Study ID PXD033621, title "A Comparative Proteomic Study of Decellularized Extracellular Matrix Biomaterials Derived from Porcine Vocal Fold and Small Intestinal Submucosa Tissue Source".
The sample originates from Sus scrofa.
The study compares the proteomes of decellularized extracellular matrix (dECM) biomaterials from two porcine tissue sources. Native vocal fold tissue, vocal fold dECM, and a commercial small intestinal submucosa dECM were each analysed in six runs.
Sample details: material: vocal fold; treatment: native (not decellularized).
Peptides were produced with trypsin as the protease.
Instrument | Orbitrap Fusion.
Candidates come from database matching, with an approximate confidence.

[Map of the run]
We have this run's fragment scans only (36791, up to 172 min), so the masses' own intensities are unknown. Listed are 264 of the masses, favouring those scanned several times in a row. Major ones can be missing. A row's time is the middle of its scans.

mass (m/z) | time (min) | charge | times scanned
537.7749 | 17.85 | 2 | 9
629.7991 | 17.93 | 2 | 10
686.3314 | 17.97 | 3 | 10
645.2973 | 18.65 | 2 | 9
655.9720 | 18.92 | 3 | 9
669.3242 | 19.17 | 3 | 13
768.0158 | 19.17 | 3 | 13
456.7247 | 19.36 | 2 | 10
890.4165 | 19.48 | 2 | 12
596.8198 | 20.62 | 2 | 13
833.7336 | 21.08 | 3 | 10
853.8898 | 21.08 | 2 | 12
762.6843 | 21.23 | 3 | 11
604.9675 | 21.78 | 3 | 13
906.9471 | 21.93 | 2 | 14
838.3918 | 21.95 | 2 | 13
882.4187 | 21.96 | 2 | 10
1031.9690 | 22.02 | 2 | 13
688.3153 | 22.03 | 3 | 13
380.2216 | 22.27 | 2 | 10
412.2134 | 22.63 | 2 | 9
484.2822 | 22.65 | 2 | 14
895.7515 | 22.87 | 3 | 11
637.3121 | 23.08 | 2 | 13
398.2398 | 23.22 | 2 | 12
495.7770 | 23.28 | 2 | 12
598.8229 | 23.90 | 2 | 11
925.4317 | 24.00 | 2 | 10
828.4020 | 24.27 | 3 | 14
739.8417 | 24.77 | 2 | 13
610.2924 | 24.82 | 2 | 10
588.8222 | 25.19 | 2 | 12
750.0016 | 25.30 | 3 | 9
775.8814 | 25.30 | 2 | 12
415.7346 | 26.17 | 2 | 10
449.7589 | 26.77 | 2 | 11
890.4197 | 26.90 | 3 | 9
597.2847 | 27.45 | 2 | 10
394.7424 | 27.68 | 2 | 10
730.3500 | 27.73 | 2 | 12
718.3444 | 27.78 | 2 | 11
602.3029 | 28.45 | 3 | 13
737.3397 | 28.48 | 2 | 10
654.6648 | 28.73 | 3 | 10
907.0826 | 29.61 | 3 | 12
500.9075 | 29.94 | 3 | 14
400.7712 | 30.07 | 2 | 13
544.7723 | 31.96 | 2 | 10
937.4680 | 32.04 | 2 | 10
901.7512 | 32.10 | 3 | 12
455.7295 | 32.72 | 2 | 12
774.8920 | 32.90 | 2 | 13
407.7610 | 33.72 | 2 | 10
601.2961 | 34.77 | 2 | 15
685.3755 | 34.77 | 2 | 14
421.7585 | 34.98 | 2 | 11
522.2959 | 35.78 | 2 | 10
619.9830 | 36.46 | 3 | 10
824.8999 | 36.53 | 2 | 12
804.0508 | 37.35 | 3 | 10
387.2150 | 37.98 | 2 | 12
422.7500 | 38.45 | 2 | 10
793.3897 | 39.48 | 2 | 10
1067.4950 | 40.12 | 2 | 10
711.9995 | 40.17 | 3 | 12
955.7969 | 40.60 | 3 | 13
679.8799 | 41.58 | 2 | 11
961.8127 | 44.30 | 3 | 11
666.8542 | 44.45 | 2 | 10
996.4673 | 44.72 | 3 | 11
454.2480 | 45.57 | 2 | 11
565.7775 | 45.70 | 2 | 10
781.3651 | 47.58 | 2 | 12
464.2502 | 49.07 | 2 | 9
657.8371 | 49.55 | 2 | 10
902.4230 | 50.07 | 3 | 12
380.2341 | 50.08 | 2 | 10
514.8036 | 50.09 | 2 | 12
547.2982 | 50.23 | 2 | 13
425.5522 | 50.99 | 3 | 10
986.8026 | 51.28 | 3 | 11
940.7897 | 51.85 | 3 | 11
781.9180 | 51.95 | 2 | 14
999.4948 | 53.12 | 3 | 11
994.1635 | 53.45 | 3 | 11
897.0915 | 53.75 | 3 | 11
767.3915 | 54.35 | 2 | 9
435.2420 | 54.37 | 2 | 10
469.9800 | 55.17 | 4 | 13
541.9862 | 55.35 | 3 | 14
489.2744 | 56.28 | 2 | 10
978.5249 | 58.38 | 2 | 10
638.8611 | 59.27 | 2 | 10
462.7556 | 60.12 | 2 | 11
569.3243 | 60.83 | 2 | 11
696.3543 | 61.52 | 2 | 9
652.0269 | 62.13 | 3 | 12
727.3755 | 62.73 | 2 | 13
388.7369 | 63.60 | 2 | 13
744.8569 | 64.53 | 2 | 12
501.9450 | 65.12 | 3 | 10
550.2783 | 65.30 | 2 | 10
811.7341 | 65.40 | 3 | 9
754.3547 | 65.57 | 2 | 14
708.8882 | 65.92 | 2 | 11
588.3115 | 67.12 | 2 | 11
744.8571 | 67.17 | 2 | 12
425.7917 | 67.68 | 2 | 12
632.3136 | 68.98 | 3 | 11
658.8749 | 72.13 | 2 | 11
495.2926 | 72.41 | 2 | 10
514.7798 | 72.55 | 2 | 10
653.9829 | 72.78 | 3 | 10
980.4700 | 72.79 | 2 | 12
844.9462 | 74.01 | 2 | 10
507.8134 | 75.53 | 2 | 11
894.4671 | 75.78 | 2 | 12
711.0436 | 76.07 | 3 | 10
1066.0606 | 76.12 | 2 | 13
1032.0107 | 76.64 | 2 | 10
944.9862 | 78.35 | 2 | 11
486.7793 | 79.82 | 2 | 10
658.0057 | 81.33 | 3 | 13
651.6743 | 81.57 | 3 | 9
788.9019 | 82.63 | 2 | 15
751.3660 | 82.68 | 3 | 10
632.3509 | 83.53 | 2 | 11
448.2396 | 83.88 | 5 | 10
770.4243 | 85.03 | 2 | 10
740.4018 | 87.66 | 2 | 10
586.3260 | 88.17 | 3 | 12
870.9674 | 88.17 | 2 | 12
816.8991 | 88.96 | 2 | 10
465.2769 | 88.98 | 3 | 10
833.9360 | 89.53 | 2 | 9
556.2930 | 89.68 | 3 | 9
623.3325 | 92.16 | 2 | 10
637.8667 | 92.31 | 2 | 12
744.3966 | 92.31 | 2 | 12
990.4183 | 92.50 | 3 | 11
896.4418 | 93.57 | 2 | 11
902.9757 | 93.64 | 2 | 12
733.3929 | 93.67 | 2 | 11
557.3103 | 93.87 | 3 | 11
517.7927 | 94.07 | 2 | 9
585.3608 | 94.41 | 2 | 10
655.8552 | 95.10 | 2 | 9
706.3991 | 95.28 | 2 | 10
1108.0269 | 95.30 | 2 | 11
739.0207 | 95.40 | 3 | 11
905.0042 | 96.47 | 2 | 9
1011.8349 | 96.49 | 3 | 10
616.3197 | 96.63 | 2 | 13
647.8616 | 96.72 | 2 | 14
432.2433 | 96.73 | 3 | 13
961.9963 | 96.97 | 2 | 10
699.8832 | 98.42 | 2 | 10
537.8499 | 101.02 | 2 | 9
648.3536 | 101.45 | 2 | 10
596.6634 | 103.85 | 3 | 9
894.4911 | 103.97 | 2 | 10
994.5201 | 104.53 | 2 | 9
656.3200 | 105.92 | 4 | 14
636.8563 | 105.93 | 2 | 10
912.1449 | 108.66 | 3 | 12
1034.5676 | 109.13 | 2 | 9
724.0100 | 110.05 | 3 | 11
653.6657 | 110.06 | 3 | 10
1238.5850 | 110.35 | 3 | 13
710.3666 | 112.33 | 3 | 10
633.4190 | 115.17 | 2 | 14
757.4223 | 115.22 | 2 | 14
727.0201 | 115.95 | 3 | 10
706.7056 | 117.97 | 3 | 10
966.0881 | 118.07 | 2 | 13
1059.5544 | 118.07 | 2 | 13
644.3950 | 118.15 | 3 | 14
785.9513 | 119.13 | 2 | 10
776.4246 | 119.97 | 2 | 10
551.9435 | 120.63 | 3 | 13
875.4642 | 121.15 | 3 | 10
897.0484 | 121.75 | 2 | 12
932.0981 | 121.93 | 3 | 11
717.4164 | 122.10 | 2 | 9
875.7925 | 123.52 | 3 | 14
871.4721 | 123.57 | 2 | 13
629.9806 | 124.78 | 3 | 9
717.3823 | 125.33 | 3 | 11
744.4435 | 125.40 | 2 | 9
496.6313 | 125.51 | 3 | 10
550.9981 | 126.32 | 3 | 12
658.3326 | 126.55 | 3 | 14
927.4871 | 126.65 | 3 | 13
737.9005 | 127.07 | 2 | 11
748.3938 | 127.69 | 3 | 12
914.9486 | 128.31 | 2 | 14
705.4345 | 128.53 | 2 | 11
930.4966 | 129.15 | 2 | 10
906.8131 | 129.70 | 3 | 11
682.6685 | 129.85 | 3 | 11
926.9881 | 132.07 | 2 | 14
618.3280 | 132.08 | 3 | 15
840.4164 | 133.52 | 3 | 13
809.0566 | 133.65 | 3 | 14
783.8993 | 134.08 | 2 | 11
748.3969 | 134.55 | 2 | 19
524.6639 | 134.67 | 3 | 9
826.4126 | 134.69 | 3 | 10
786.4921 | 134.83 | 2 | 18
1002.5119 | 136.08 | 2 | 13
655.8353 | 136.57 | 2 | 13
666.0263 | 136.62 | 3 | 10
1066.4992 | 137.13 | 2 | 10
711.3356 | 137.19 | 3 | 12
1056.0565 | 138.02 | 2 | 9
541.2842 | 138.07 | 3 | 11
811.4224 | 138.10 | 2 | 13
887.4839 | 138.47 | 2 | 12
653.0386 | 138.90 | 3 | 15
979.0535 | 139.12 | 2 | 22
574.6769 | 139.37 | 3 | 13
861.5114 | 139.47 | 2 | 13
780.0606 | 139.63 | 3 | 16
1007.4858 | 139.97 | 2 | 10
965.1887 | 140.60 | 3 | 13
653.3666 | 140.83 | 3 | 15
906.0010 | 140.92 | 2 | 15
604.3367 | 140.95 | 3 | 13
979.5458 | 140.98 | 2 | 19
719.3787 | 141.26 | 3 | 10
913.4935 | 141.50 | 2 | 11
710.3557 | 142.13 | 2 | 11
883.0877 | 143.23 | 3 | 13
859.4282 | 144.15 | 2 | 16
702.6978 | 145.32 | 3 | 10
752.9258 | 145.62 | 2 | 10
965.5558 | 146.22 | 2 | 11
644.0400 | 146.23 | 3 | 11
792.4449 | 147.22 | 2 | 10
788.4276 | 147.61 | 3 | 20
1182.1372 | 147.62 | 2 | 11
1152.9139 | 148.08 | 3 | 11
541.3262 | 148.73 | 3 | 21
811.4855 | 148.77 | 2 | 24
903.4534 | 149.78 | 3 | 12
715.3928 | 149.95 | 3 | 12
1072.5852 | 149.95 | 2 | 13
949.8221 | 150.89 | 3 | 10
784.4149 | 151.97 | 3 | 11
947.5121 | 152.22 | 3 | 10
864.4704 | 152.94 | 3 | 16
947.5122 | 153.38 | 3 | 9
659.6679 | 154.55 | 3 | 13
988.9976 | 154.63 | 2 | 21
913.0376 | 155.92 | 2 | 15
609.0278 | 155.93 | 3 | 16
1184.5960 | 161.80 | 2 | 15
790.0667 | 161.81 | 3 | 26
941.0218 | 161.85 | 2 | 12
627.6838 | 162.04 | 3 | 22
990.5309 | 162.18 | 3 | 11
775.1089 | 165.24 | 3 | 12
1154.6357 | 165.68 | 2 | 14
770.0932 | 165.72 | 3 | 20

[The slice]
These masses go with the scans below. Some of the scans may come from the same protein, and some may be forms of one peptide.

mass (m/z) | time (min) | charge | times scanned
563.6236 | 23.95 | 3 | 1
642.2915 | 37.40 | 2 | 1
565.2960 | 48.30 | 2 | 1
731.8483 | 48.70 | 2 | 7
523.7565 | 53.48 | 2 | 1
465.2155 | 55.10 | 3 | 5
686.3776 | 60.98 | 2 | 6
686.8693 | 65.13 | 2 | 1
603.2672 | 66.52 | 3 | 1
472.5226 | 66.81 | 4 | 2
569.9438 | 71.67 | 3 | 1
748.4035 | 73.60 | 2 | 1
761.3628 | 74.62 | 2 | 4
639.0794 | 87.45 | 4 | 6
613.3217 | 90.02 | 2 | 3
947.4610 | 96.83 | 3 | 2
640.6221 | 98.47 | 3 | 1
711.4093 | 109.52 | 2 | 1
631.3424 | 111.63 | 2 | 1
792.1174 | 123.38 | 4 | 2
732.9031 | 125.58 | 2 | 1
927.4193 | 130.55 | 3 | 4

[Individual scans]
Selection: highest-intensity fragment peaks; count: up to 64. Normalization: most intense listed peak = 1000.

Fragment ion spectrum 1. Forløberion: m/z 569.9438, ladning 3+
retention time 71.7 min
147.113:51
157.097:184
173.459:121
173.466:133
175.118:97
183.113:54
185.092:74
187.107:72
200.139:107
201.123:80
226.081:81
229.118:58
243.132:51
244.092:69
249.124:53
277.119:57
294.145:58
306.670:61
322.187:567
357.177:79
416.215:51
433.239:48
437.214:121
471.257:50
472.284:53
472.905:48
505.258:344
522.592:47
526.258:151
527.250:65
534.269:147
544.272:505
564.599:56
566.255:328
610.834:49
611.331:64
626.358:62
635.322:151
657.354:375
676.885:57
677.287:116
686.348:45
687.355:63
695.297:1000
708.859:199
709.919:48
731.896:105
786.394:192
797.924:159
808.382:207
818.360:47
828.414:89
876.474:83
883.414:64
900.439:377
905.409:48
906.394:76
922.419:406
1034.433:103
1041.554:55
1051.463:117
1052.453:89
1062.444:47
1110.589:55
Candidates, best first:
1. K(cm)AGTQIENIEEDFR (confidence 70%)
2. anything else (confidence 30%)
Annotated peaks:
y5 695.297
y2 322.187
b5 544.272
y7 922.419
b8 900.439
b6 657.354
y4 566.255
y6 808.382
b7 786.394
b5-18 526.258
y3 437.214
y8 1051.463
y5-18 677.287
y8-17 1034.433
y1 175.118
int EN-18 226.081
int IEN 357.177
int EN 244.092
b5-17 527.250
b8-17 883.414
int IE 243.132
b4 416.215

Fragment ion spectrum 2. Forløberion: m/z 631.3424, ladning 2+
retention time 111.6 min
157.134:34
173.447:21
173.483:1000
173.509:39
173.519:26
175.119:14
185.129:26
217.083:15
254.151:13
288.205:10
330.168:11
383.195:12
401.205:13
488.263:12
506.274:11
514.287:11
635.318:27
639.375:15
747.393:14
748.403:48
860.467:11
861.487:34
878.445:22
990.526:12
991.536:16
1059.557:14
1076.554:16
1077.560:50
Candidates, best first:
1. LASELLEW(diox)IR (confidence 90%)
Annotated peaks:
y8 1077.560
y5 748.403
y6 861.487
a2 157.134
y4 635.318
b2 185.129
y8-18 1059.557
y1 175.119
b3-18 254.151
b4 401.205
y7 990.526
b4-18 383.195
y3-18 488.263
int SEL 330.168
b5 514.287
y3 506.274
y2 288.205

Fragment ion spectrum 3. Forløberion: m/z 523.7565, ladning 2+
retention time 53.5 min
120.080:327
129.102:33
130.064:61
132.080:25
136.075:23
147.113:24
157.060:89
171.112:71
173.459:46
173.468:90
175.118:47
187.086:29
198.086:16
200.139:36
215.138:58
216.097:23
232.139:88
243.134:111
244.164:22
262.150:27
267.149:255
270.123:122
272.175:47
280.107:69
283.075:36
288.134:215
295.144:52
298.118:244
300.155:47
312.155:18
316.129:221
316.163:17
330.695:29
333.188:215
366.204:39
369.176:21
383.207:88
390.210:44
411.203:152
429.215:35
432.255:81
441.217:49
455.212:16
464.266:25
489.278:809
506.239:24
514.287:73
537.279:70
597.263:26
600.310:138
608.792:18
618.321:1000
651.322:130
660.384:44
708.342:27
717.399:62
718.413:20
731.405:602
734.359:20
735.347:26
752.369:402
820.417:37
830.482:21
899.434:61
Candidates, best first:
1. FFTNFQSR (confidence 99%)
Annotated peaks:
y6 752.369
immonium F 120.080
a2 267.149
y5 651.322
y4 537.279
y7 899.434
b2 295.144
y7-18^2 441.217
y1 175.118
y3 390.210
y2 262.150
y6-17 735.347
y6-18 734.359
Probably mixed in: EWIEGVTGR, 2+, precursor 523.77. Ions: y2 232.139, b2 316.129, y3 333.188, b3 429.215, y4 432.255, y5 489.278, y6 618.321, y7 731.405

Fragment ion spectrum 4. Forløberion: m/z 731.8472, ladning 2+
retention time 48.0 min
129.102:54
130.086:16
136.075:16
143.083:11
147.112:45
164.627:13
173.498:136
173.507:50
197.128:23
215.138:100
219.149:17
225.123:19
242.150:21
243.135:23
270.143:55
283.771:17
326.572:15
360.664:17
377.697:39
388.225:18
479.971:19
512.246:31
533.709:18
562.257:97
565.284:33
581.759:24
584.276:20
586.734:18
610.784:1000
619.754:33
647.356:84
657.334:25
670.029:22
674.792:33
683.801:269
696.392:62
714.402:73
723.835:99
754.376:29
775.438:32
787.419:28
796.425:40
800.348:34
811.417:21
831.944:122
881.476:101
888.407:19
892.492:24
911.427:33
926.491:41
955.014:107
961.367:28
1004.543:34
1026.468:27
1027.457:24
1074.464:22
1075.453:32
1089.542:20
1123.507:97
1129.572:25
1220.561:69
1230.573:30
Candidates, best first:
1. ELPPDQAQYC(cm)IK (confidence 99%)
Annotated peaks:
y10^2 610.784
a2 215.138
y9^2 562.257
y9 1123.507
y10 1220.561
y1-18 129.102
y1 147.112
y7 911.427
y8 1026.468
b2 243.135
y4 584.276
b2-18 225.123
y1-17 130.086
immonium Y 136.075

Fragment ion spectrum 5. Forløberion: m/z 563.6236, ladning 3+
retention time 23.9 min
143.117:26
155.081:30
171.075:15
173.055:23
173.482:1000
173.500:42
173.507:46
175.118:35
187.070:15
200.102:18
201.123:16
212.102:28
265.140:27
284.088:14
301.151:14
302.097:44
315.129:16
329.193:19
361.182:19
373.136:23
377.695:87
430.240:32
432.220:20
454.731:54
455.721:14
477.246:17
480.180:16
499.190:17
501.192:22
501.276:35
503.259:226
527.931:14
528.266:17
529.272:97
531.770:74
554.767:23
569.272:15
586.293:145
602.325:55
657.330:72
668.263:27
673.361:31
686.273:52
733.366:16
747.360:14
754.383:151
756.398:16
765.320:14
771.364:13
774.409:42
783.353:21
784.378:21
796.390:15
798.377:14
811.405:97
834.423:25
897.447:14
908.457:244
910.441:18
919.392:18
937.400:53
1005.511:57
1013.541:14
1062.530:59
Candidates, best first:
1. ASAAGTAQGTVTATATPGR (confidence 90%)
Annotated peaks:
y6 602.325
y8 774.409
y5 501.276
y1 175.118
y4 430.240
y7 673.361
b3-18 212.102
y3 329.193
y8-18 756.398
b4 301.151
b11-18 897.447
y11-18 1013.541
b10-18 798.377

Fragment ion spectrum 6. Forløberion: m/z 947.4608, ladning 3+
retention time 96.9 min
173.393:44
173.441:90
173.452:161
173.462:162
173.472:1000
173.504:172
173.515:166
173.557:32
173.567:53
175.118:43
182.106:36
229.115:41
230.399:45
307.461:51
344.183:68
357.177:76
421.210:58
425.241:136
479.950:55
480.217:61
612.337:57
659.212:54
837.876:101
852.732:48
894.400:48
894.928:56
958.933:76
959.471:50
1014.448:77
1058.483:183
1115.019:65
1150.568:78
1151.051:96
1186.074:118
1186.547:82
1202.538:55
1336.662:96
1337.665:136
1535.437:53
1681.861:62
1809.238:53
Candidates, best first:
1. VEQIAAIAQELN(deam)ELDYHDAVNVNDR (confidence 70%)
2. VEQIAAIAQELNELDYHDAVN(deam)VNDR (confidence 10%)
3. anything else (confidence 20%)
These differ only in where the modification sits.
Annotated peaks (first sequence):
y18^2 1058.483
y21^2 1186.074
y14^2 837.876
y17-17^2 1014.448
b3 357.177
y16^2 958.933
y19^2 1115.019
b6 612.337
y10 1202.538
y15^2 894.400
y1 175.118
b2 229.115

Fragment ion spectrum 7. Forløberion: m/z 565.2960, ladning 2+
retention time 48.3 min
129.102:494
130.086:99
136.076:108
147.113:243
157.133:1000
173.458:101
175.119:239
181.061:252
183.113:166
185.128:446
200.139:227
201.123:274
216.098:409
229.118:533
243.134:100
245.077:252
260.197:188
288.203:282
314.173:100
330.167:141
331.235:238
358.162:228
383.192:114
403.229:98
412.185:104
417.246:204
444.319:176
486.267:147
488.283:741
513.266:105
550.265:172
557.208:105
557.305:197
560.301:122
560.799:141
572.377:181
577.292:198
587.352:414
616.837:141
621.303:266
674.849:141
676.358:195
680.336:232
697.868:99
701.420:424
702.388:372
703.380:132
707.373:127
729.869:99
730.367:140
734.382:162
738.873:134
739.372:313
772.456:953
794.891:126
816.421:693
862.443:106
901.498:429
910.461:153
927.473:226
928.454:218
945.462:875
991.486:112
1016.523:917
Candidates, best first:
1. ALENDVAELR (confidence 99%)
Annotated peaks:
a2 157.133
y8 945.462
y4 488.283
y7 816.421
b2 185.128
y5 587.352
y2 288.203
y1 175.119
y3 417.246
b3 314.173
Probably mixed in: SQEDLKEQLAM(ox)VER, 3+, precursor 564.61. Ions: b2 216.098, y3 403.229, y4 550.265, y5 621.303, y6 734.382, y7 862.443, y8 991.486

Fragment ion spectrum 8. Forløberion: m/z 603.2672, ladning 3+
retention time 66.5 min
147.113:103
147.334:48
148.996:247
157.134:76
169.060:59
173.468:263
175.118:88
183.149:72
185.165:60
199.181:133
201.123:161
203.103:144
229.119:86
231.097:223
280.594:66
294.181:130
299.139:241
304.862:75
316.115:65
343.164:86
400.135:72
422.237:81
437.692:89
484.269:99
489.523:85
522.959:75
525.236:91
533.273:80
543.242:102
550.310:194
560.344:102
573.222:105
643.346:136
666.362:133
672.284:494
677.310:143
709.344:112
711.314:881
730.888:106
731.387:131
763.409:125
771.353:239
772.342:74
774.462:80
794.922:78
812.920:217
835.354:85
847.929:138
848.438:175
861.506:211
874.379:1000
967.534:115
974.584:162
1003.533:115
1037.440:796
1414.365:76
Candidates, best first:
1. VEAEDAGVYYC(cm)QQFK (confidence 99%)
Annotated peaks:
y6 874.379
y5 711.314
y7 1037.440
b7 672.284
b8 771.353
a2 201.123
y2 294.181
y1 147.113
y6^2 437.692
b2 229.119
int DAGV 343.164
y3 422.237
y4-17 533.273
int AED 316.115

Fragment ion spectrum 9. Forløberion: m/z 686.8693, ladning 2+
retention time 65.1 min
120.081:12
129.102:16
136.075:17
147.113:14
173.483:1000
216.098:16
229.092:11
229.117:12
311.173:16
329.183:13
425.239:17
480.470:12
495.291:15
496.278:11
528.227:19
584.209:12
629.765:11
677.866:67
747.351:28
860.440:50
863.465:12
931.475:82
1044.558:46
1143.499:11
Candidates, best first:
1. QSILAIQN(deam)EVEK (confidence 85%)
2. QSILAIQ(deam)NEVEK (confidence 15%)
These differ only in where the modification sits.
Annotated peaks (first sequence):
y8 931.475
precursor-18^2 677.866
y7 860.440
y9 1044.558
y6 747.351
b4-17 425.239
y1-18 129.102
b3-18 311.173
b2 216.098
b5-18 495.291
y1 147.113
b3 329.183
b5-17 496.278

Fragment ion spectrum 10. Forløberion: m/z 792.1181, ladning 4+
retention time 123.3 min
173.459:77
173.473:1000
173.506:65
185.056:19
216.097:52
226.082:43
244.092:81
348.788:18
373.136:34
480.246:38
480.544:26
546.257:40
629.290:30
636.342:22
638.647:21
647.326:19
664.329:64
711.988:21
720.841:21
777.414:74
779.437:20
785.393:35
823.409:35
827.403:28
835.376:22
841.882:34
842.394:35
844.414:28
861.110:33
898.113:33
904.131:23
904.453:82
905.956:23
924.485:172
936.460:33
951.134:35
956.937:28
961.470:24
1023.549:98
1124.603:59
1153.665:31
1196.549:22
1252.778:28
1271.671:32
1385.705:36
Candidates, best first: unassigned

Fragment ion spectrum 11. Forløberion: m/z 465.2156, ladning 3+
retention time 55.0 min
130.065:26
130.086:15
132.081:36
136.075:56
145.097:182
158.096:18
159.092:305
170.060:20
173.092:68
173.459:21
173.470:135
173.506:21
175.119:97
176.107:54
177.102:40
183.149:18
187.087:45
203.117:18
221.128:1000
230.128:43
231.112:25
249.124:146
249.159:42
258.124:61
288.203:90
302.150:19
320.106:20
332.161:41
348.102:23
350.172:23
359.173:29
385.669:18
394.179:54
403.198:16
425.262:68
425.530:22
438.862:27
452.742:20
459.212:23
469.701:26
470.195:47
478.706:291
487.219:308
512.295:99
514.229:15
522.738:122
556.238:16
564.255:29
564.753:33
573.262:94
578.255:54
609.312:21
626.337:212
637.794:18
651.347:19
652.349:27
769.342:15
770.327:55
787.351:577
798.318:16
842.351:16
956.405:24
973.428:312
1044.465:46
Candidates, best first:
1. TFTAWC(cm)NSHLR (confidence 99%)
Annotated peaks:
a2 221.128
y6 787.351
y7 973.428
y7^2 487.219
immonium W 159.092
y7-17^2 478.706
y5 626.337
int TA-28 145.097
b2 249.124
y8^2 522.738
y4 512.295
y1 175.119
y9^2 573.262
y2 288.203
int TA 173.092
y3 425.262
int AW 258.124
y6-17 770.327
y6^2 394.179
y8 1044.465
int AW-28 230.128
b3-18 332.161
y9-17^2 564.753
y9-18^2 564.255
int TAW 359.173
b2-18 231.112
y7-17 956.405
int WC(cm) 348.102
precursor-18^3 459.212
b3 350.172
y5-17 609.312
int WC(cm)-28 320.106
y6-17^2 385.669
y10-18^2 637.794
b4-18 403.198
y8-17^2 514.229
y6-18 769.342

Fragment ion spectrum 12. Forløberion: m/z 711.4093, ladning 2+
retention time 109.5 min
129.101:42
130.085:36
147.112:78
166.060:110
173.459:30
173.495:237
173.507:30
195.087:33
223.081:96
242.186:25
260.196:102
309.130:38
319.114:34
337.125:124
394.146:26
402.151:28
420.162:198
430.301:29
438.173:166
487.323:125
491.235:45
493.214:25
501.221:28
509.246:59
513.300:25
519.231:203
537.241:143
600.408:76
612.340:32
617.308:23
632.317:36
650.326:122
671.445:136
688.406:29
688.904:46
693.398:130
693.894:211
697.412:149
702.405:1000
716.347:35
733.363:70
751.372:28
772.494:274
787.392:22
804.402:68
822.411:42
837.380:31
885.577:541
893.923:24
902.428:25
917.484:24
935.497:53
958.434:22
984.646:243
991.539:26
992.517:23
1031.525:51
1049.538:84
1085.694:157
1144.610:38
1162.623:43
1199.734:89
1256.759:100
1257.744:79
Candidates, best first: unassigned

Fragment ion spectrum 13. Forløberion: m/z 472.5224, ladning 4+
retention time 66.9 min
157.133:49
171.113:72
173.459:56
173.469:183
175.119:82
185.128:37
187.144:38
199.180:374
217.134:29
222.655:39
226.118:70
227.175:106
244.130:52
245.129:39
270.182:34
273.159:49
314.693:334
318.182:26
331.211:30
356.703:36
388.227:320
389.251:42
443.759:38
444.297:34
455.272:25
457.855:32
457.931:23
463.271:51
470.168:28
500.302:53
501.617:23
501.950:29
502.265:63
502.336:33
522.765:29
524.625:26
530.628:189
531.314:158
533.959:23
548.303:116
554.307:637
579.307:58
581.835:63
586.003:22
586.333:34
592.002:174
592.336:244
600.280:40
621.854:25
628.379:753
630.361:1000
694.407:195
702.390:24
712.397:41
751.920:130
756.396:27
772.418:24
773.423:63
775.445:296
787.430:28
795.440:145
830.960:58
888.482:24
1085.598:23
Candidates, best first:
1. ILASDKPYILAEELRR (confidence 99%)
Annotated peaks:
y10^2 630.361
y14^3 554.307
a2 199.180
y9^3 388.227
y15^3 M+1 592.336
y11^2 694.407
y13^3 530.628
y15^3 592.002
y13^2 795.440
y12^2 751.920
b2 227.175
y1 175.119
y6 773.423
y9^2 581.835
y14^2 830.960
y8^2 500.302
int DK 244.130
y11^3 463.271
int LA-28 157.133
y3^2 222.655
y7^2 443.759
int LA 185.128
y12^3 M+1 501.950
y6-17 756.396
y10-17^2 621.854
y5 702.390
b8 888.482
y12^3 501.617

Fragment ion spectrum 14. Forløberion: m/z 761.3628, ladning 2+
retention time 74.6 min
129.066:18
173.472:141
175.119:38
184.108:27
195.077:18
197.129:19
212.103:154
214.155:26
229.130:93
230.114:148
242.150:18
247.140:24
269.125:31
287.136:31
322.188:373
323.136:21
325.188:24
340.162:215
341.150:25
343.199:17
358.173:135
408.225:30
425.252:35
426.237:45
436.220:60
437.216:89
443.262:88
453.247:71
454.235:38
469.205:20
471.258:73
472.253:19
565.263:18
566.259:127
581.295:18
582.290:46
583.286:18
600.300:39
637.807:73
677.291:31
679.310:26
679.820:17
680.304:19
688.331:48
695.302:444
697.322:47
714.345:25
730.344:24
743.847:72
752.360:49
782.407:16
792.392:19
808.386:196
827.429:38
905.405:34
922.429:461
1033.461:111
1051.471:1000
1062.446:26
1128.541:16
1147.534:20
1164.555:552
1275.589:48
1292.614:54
Candidates, best first:
1. AGTQIENIEEDFR (confidence 99%)
Annotated peaks:
y8 1051.471
y9 1164.555
y7 922.429
y5 695.302
y2 322.188
b4-18 340.162
y6 808.386
b3-18 212.103
b3 230.114
b4 358.173
y4 566.259
y8-18 1033.461
y3 437.216
a5 443.262
y10-18^2 637.807
b5 471.258
b5-18 453.247
y10 1292.614
precursor-18^2 752.360
y11-18^2 688.331
y10-17 1275.589
b6-18 582.290
b6 600.300
y1 175.119
b8 827.429
b5-17 454.235
y7-17 905.405
int GTQ 287.136
int GTQ-18 269.125
y5-18 677.291
int QI-28 214.155
b7 714.345
b4-17 341.150
int TQI-18 325.188
y9-17 1147.534
b2 129.066
int QI 242.150
int TQI 343.199

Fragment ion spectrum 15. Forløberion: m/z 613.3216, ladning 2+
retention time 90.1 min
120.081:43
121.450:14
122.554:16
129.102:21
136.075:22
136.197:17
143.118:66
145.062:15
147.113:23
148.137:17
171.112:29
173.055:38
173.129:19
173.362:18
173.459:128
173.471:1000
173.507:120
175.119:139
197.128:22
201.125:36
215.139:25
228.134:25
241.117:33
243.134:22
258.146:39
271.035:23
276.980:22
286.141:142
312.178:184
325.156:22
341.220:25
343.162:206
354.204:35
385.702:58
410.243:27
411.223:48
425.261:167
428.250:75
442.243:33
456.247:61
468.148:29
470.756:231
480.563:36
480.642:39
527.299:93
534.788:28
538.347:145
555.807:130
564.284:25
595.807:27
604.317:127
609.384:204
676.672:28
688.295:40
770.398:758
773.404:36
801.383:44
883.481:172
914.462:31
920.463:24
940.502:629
Candidates, best first:
1. DGLGLC(cm)ALIHR (confidence 99%)
Annotated peaks:
y6 770.398
y8 940.502
y8^2 470.756
b4 343.162
y5 609.384
y2 312.178
y7 883.481
y3 425.261
y4 538.347
b3 286.141
y1 175.119
y10^2 555.807
precursor-18^2 604.317
y9^2 527.299
a5 428.250
int GL-28 143.118
b5 456.247
y6^2 385.702
b8 801.383
b7 688.295
a3 258.146
b2 173.055
y7^2 442.243
b9 914.462
int GL 171.112
int GLG 228.134
int GLGL 341.220
a2 145.062

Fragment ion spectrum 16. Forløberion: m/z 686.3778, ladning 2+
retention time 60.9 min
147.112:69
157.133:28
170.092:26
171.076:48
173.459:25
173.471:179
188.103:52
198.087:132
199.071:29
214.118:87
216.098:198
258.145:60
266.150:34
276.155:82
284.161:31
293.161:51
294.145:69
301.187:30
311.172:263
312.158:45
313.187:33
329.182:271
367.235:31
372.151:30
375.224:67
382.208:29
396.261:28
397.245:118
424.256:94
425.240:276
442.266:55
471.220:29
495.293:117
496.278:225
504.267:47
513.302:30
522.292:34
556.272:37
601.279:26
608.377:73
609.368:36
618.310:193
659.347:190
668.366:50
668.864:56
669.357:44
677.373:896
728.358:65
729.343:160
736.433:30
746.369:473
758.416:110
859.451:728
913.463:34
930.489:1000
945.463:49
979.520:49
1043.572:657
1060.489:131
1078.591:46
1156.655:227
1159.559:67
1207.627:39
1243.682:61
Against scan 9, the neutral mass is about 0.98 Da lighter. Recurring here: scan 9's b2, b3 and y1. Moved by the same mass: scan 9's y6 to 746.369, y7 to 859.451, y8 to 930.489, y9 to 1043.572.
Candidates, best first:
1. QSILAIQNEVEK (confidence 99%)
Annotated peaks:
y8 930.489
precursor-18^2 677.373
y7 859.451
y9 1043.572
y6 746.369
b4-17 425.240
b3 329.182
b3-18 311.172
y10 1156.655
b5-17 496.278
b2 216.098
y5 618.310
y6-17 729.343
b2-18 198.087
b5-18 495.293
b4-18 424.256
y2 276.155
b6-18 608.377
y1 147.112
y3 375.224
y6-18 728.358
y11 1243.682
y2-18 258.145
b4 442.266
a2 188.103
b9-18 979.520
y4 504.267
b10-18 1078.591
b3-17 312.158
b11-18 1207.627
y8-17 913.463
y9^2 522.292
int AIQ 313.187
a3 301.187
b5 513.302
int QNE 372.151
b7-18 736.433
int QNEV 471.220
b2-17 199.071
y5-17 601.279

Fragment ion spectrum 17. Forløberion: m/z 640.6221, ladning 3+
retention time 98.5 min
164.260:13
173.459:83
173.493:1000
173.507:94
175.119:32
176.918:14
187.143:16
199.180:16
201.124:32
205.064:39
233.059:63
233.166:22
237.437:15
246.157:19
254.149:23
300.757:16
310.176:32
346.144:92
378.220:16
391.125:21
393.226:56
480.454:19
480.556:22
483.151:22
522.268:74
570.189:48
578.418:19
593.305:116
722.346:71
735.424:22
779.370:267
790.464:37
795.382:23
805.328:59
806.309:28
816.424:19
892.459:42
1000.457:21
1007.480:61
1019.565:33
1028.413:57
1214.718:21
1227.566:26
Candidates, best first:
1. AC(cm)LISM(ox)GYDLGEAEFAR (confidence 99%)
Annotated peaks:
y7 779.370
y5 593.305
b3 346.144
y4 522.268
y6 722.346
b2 233.059
y9 1007.480
b9 1028.413
y3 393.226
y8 892.459
a2 205.064
y1 175.119
y11 1227.566
int M(ox)GYD 483.151
y2 246.157

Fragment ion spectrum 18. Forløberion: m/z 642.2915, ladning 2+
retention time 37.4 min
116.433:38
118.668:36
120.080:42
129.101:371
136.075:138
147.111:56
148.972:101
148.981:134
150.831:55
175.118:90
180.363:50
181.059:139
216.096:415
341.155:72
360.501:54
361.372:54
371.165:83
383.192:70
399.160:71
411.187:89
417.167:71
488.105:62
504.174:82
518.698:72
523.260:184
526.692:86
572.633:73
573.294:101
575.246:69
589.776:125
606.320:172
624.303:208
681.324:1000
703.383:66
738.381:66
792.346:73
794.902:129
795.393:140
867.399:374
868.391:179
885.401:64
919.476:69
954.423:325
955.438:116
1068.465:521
Candidates, best first:
1. SQNSWGTGGSFR (confidence 99%)
Annotated peaks:
y7 681.324
y10 1068.465
b2 216.096
y8 867.399
y9 954.423
y6 624.303
y5 523.260
y11-18^2 589.776
y1 175.118
b4-18 399.160
b4 417.167
immonium F 120.080

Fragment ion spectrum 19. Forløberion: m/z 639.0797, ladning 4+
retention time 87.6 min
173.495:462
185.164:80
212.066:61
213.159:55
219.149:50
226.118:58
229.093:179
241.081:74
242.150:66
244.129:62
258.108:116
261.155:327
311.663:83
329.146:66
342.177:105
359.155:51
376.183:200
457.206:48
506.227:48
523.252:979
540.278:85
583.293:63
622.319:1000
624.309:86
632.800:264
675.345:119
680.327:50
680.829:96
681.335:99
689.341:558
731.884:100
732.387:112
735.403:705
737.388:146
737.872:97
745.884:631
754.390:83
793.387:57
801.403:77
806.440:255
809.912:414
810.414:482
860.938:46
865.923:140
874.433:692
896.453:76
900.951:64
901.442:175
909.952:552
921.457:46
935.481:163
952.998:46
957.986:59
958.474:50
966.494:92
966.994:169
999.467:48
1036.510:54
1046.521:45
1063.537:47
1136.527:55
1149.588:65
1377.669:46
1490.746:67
Candidates, best first:
1. NNIDKLEGDHQLIQEALVFDNK (confidence 99%)
Annotated peaks:
y5 622.319
y4 523.252
y6 735.403
b15^2 874.433
b13^2 745.884
b12^2 689.341
b16^2 909.952
b14^2 M+1 810.414
b14^2 809.912
y2 261.155
b11^2 632.800
y7 806.440
y3 376.183
b2 229.093
b16-17^2 901.442
b17^2 M+1 966.994
y8 935.481
b15-17^2 865.923
int QE 258.108
b3 342.177
b12-17^2 M+1 681.335
b12-17^2 680.829
b17^2 966.494
b14^3 540.278
y5^2 311.663
int LV-28 185.164
b14-17^2 801.403
b13 1490.746
int QEA 329.146
int QL 242.150
b16-18^2 900.951
b15^3 583.293
y2-17 244.129
b2-17 212.066
b17-17^2 957.986
int LV 213.159
b10 1136.527
y3-17 359.155
b9 999.467
y4-17 506.227
b4 457.206
y9 1063.537
b12 1377.669
y9-17 1046.521

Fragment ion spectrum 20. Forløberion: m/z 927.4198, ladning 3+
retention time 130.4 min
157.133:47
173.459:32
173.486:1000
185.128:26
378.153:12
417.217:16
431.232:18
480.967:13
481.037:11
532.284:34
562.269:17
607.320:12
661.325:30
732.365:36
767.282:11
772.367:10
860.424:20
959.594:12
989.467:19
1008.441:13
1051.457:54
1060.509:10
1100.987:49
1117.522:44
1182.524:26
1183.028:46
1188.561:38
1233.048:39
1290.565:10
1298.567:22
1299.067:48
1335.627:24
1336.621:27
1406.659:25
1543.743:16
Candidates, best first:
1. AIMTYVSC(cm)FYHAFAGAEQAETAANR (confidence 99%)
Annotated peaks:
y19^2 1051.457
y20^2 1100.987
y23^2 M+1 1299.067
a2 157.133
y21^2 M+1 1183.028
y11 1117.522
y22^2 1233.048
y12 1188.561
y7 732.365
y5 532.284
y6 661.325
y13 M+1 1336.621
y21^2 1182.524
b2 185.128
y14 1406.659
y13 1335.627
y23^2 1298.567
y8 860.424
y9 989.467
y4 431.232
b5-18 562.269
y15 1543.743
b4 417.217
y15^2 772.367
y10 1060.509

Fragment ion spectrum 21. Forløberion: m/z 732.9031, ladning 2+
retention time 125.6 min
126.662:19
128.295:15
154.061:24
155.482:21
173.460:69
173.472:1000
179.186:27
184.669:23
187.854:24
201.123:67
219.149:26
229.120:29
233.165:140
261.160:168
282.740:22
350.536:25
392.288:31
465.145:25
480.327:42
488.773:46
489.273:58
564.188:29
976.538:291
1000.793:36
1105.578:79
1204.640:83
Candidates, best first:
1. LFVEPLEEFLTK (confidence 90%)
Annotated peaks:
y8 976.538
b2 261.160
a2 233.165
y10 1204.640
y9 1105.578
b4 489.273
y8^2 488.773

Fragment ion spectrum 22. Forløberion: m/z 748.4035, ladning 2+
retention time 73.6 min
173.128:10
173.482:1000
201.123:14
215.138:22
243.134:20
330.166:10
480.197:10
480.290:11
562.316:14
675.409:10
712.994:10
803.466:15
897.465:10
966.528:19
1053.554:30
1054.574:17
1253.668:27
Candidates, best first:
1. LESLSYQLSSLQK (confidence 90%)
Annotated peaks:
y9 1053.554
y11 1253.668
a2 215.138
b2 243.134
y8 966.528
y7 803.466
y5 562.316
b3 330.166
y6 675.409

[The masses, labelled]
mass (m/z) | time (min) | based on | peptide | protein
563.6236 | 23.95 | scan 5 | ASAAGTAQGTVTATATPGR | Myozenin 3 (A0A8D1JR96)
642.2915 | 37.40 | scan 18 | SQNSWGTGGSFR | Lamin-B2 (A0A8D1BXB3)
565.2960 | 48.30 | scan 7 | ALENDVAELR | Lamin-B2 (A0A8D1BXB3)
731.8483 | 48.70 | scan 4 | ELPPDQAQYC(cm)IK | ACTN2
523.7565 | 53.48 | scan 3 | FFTNFQSR | PNPO
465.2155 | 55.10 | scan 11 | TFTAWC(cm)NSHLR | ACTN2
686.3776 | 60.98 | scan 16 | QSILAIQNEVEK | ACTN2
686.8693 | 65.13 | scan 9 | QSILAIQN(deam)EVEK (site uncertain) | ACTN2
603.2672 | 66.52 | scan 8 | VEAEDAGVYYC(cm)QQFK | Ig-like domain-containing protein (A0A286ZUL8)
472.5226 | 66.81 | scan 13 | ILASDKPYILAEELRR | ACTN2
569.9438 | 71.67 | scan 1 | K(cm)AGTQIENIEEDFR (uncertain) | ACTN2, if the peptide is right
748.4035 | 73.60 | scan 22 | LESLSYQLSSLQK | Lamin-B2 (A0A8D1BXB3)
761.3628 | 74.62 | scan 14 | AGTQIENIEEDFR | ACTN2
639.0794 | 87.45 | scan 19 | NNIDKLEGDHQLIQEALVFDNK | ACTN2
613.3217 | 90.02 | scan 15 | DGLGLC(cm)ALIHR | ACTN2
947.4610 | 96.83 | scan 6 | VEQIAAIAQELN(deam)ELDYHDAVNVNDR (uncertain) | ACTN2, if the peptide is right
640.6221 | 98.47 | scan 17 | AC(cm)LISM(ox)GYDLGEAEFAR | ACTN2
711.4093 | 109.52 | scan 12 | unassigned | -
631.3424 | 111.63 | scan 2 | LASELLEW(diox)IR | ACTN2
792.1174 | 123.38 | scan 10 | unassigned | -
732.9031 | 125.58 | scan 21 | LFVEPLEEFLTK | Conserved oligomeric Golgi complex subunit 3 (A0A8D0QS03)
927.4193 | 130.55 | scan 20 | AIMTYVSC(cm)FYHAFAGAEQAETAANR | ACTN2

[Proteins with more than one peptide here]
- Scans 2, 4, 9, 11, 13, 14, 15, 16, 17, 19 and 20: 10 peptides of F-actin cross-linking protein (ACTN2, F1RHL9). These scans cover residues 43-53, 55-67, 182-192, 244-268, 289-298, 573-584, 690-711, 780-796 and 837-864 of its 894 residues. Scans 1 and 6 may belong here too.
- Scans 7, 18 and 22: 3 peptides of Lamin-B2 (A0A8D1BXB3). These scans cover residues 178-187, 320-332 and 559-570 of its 742 residues.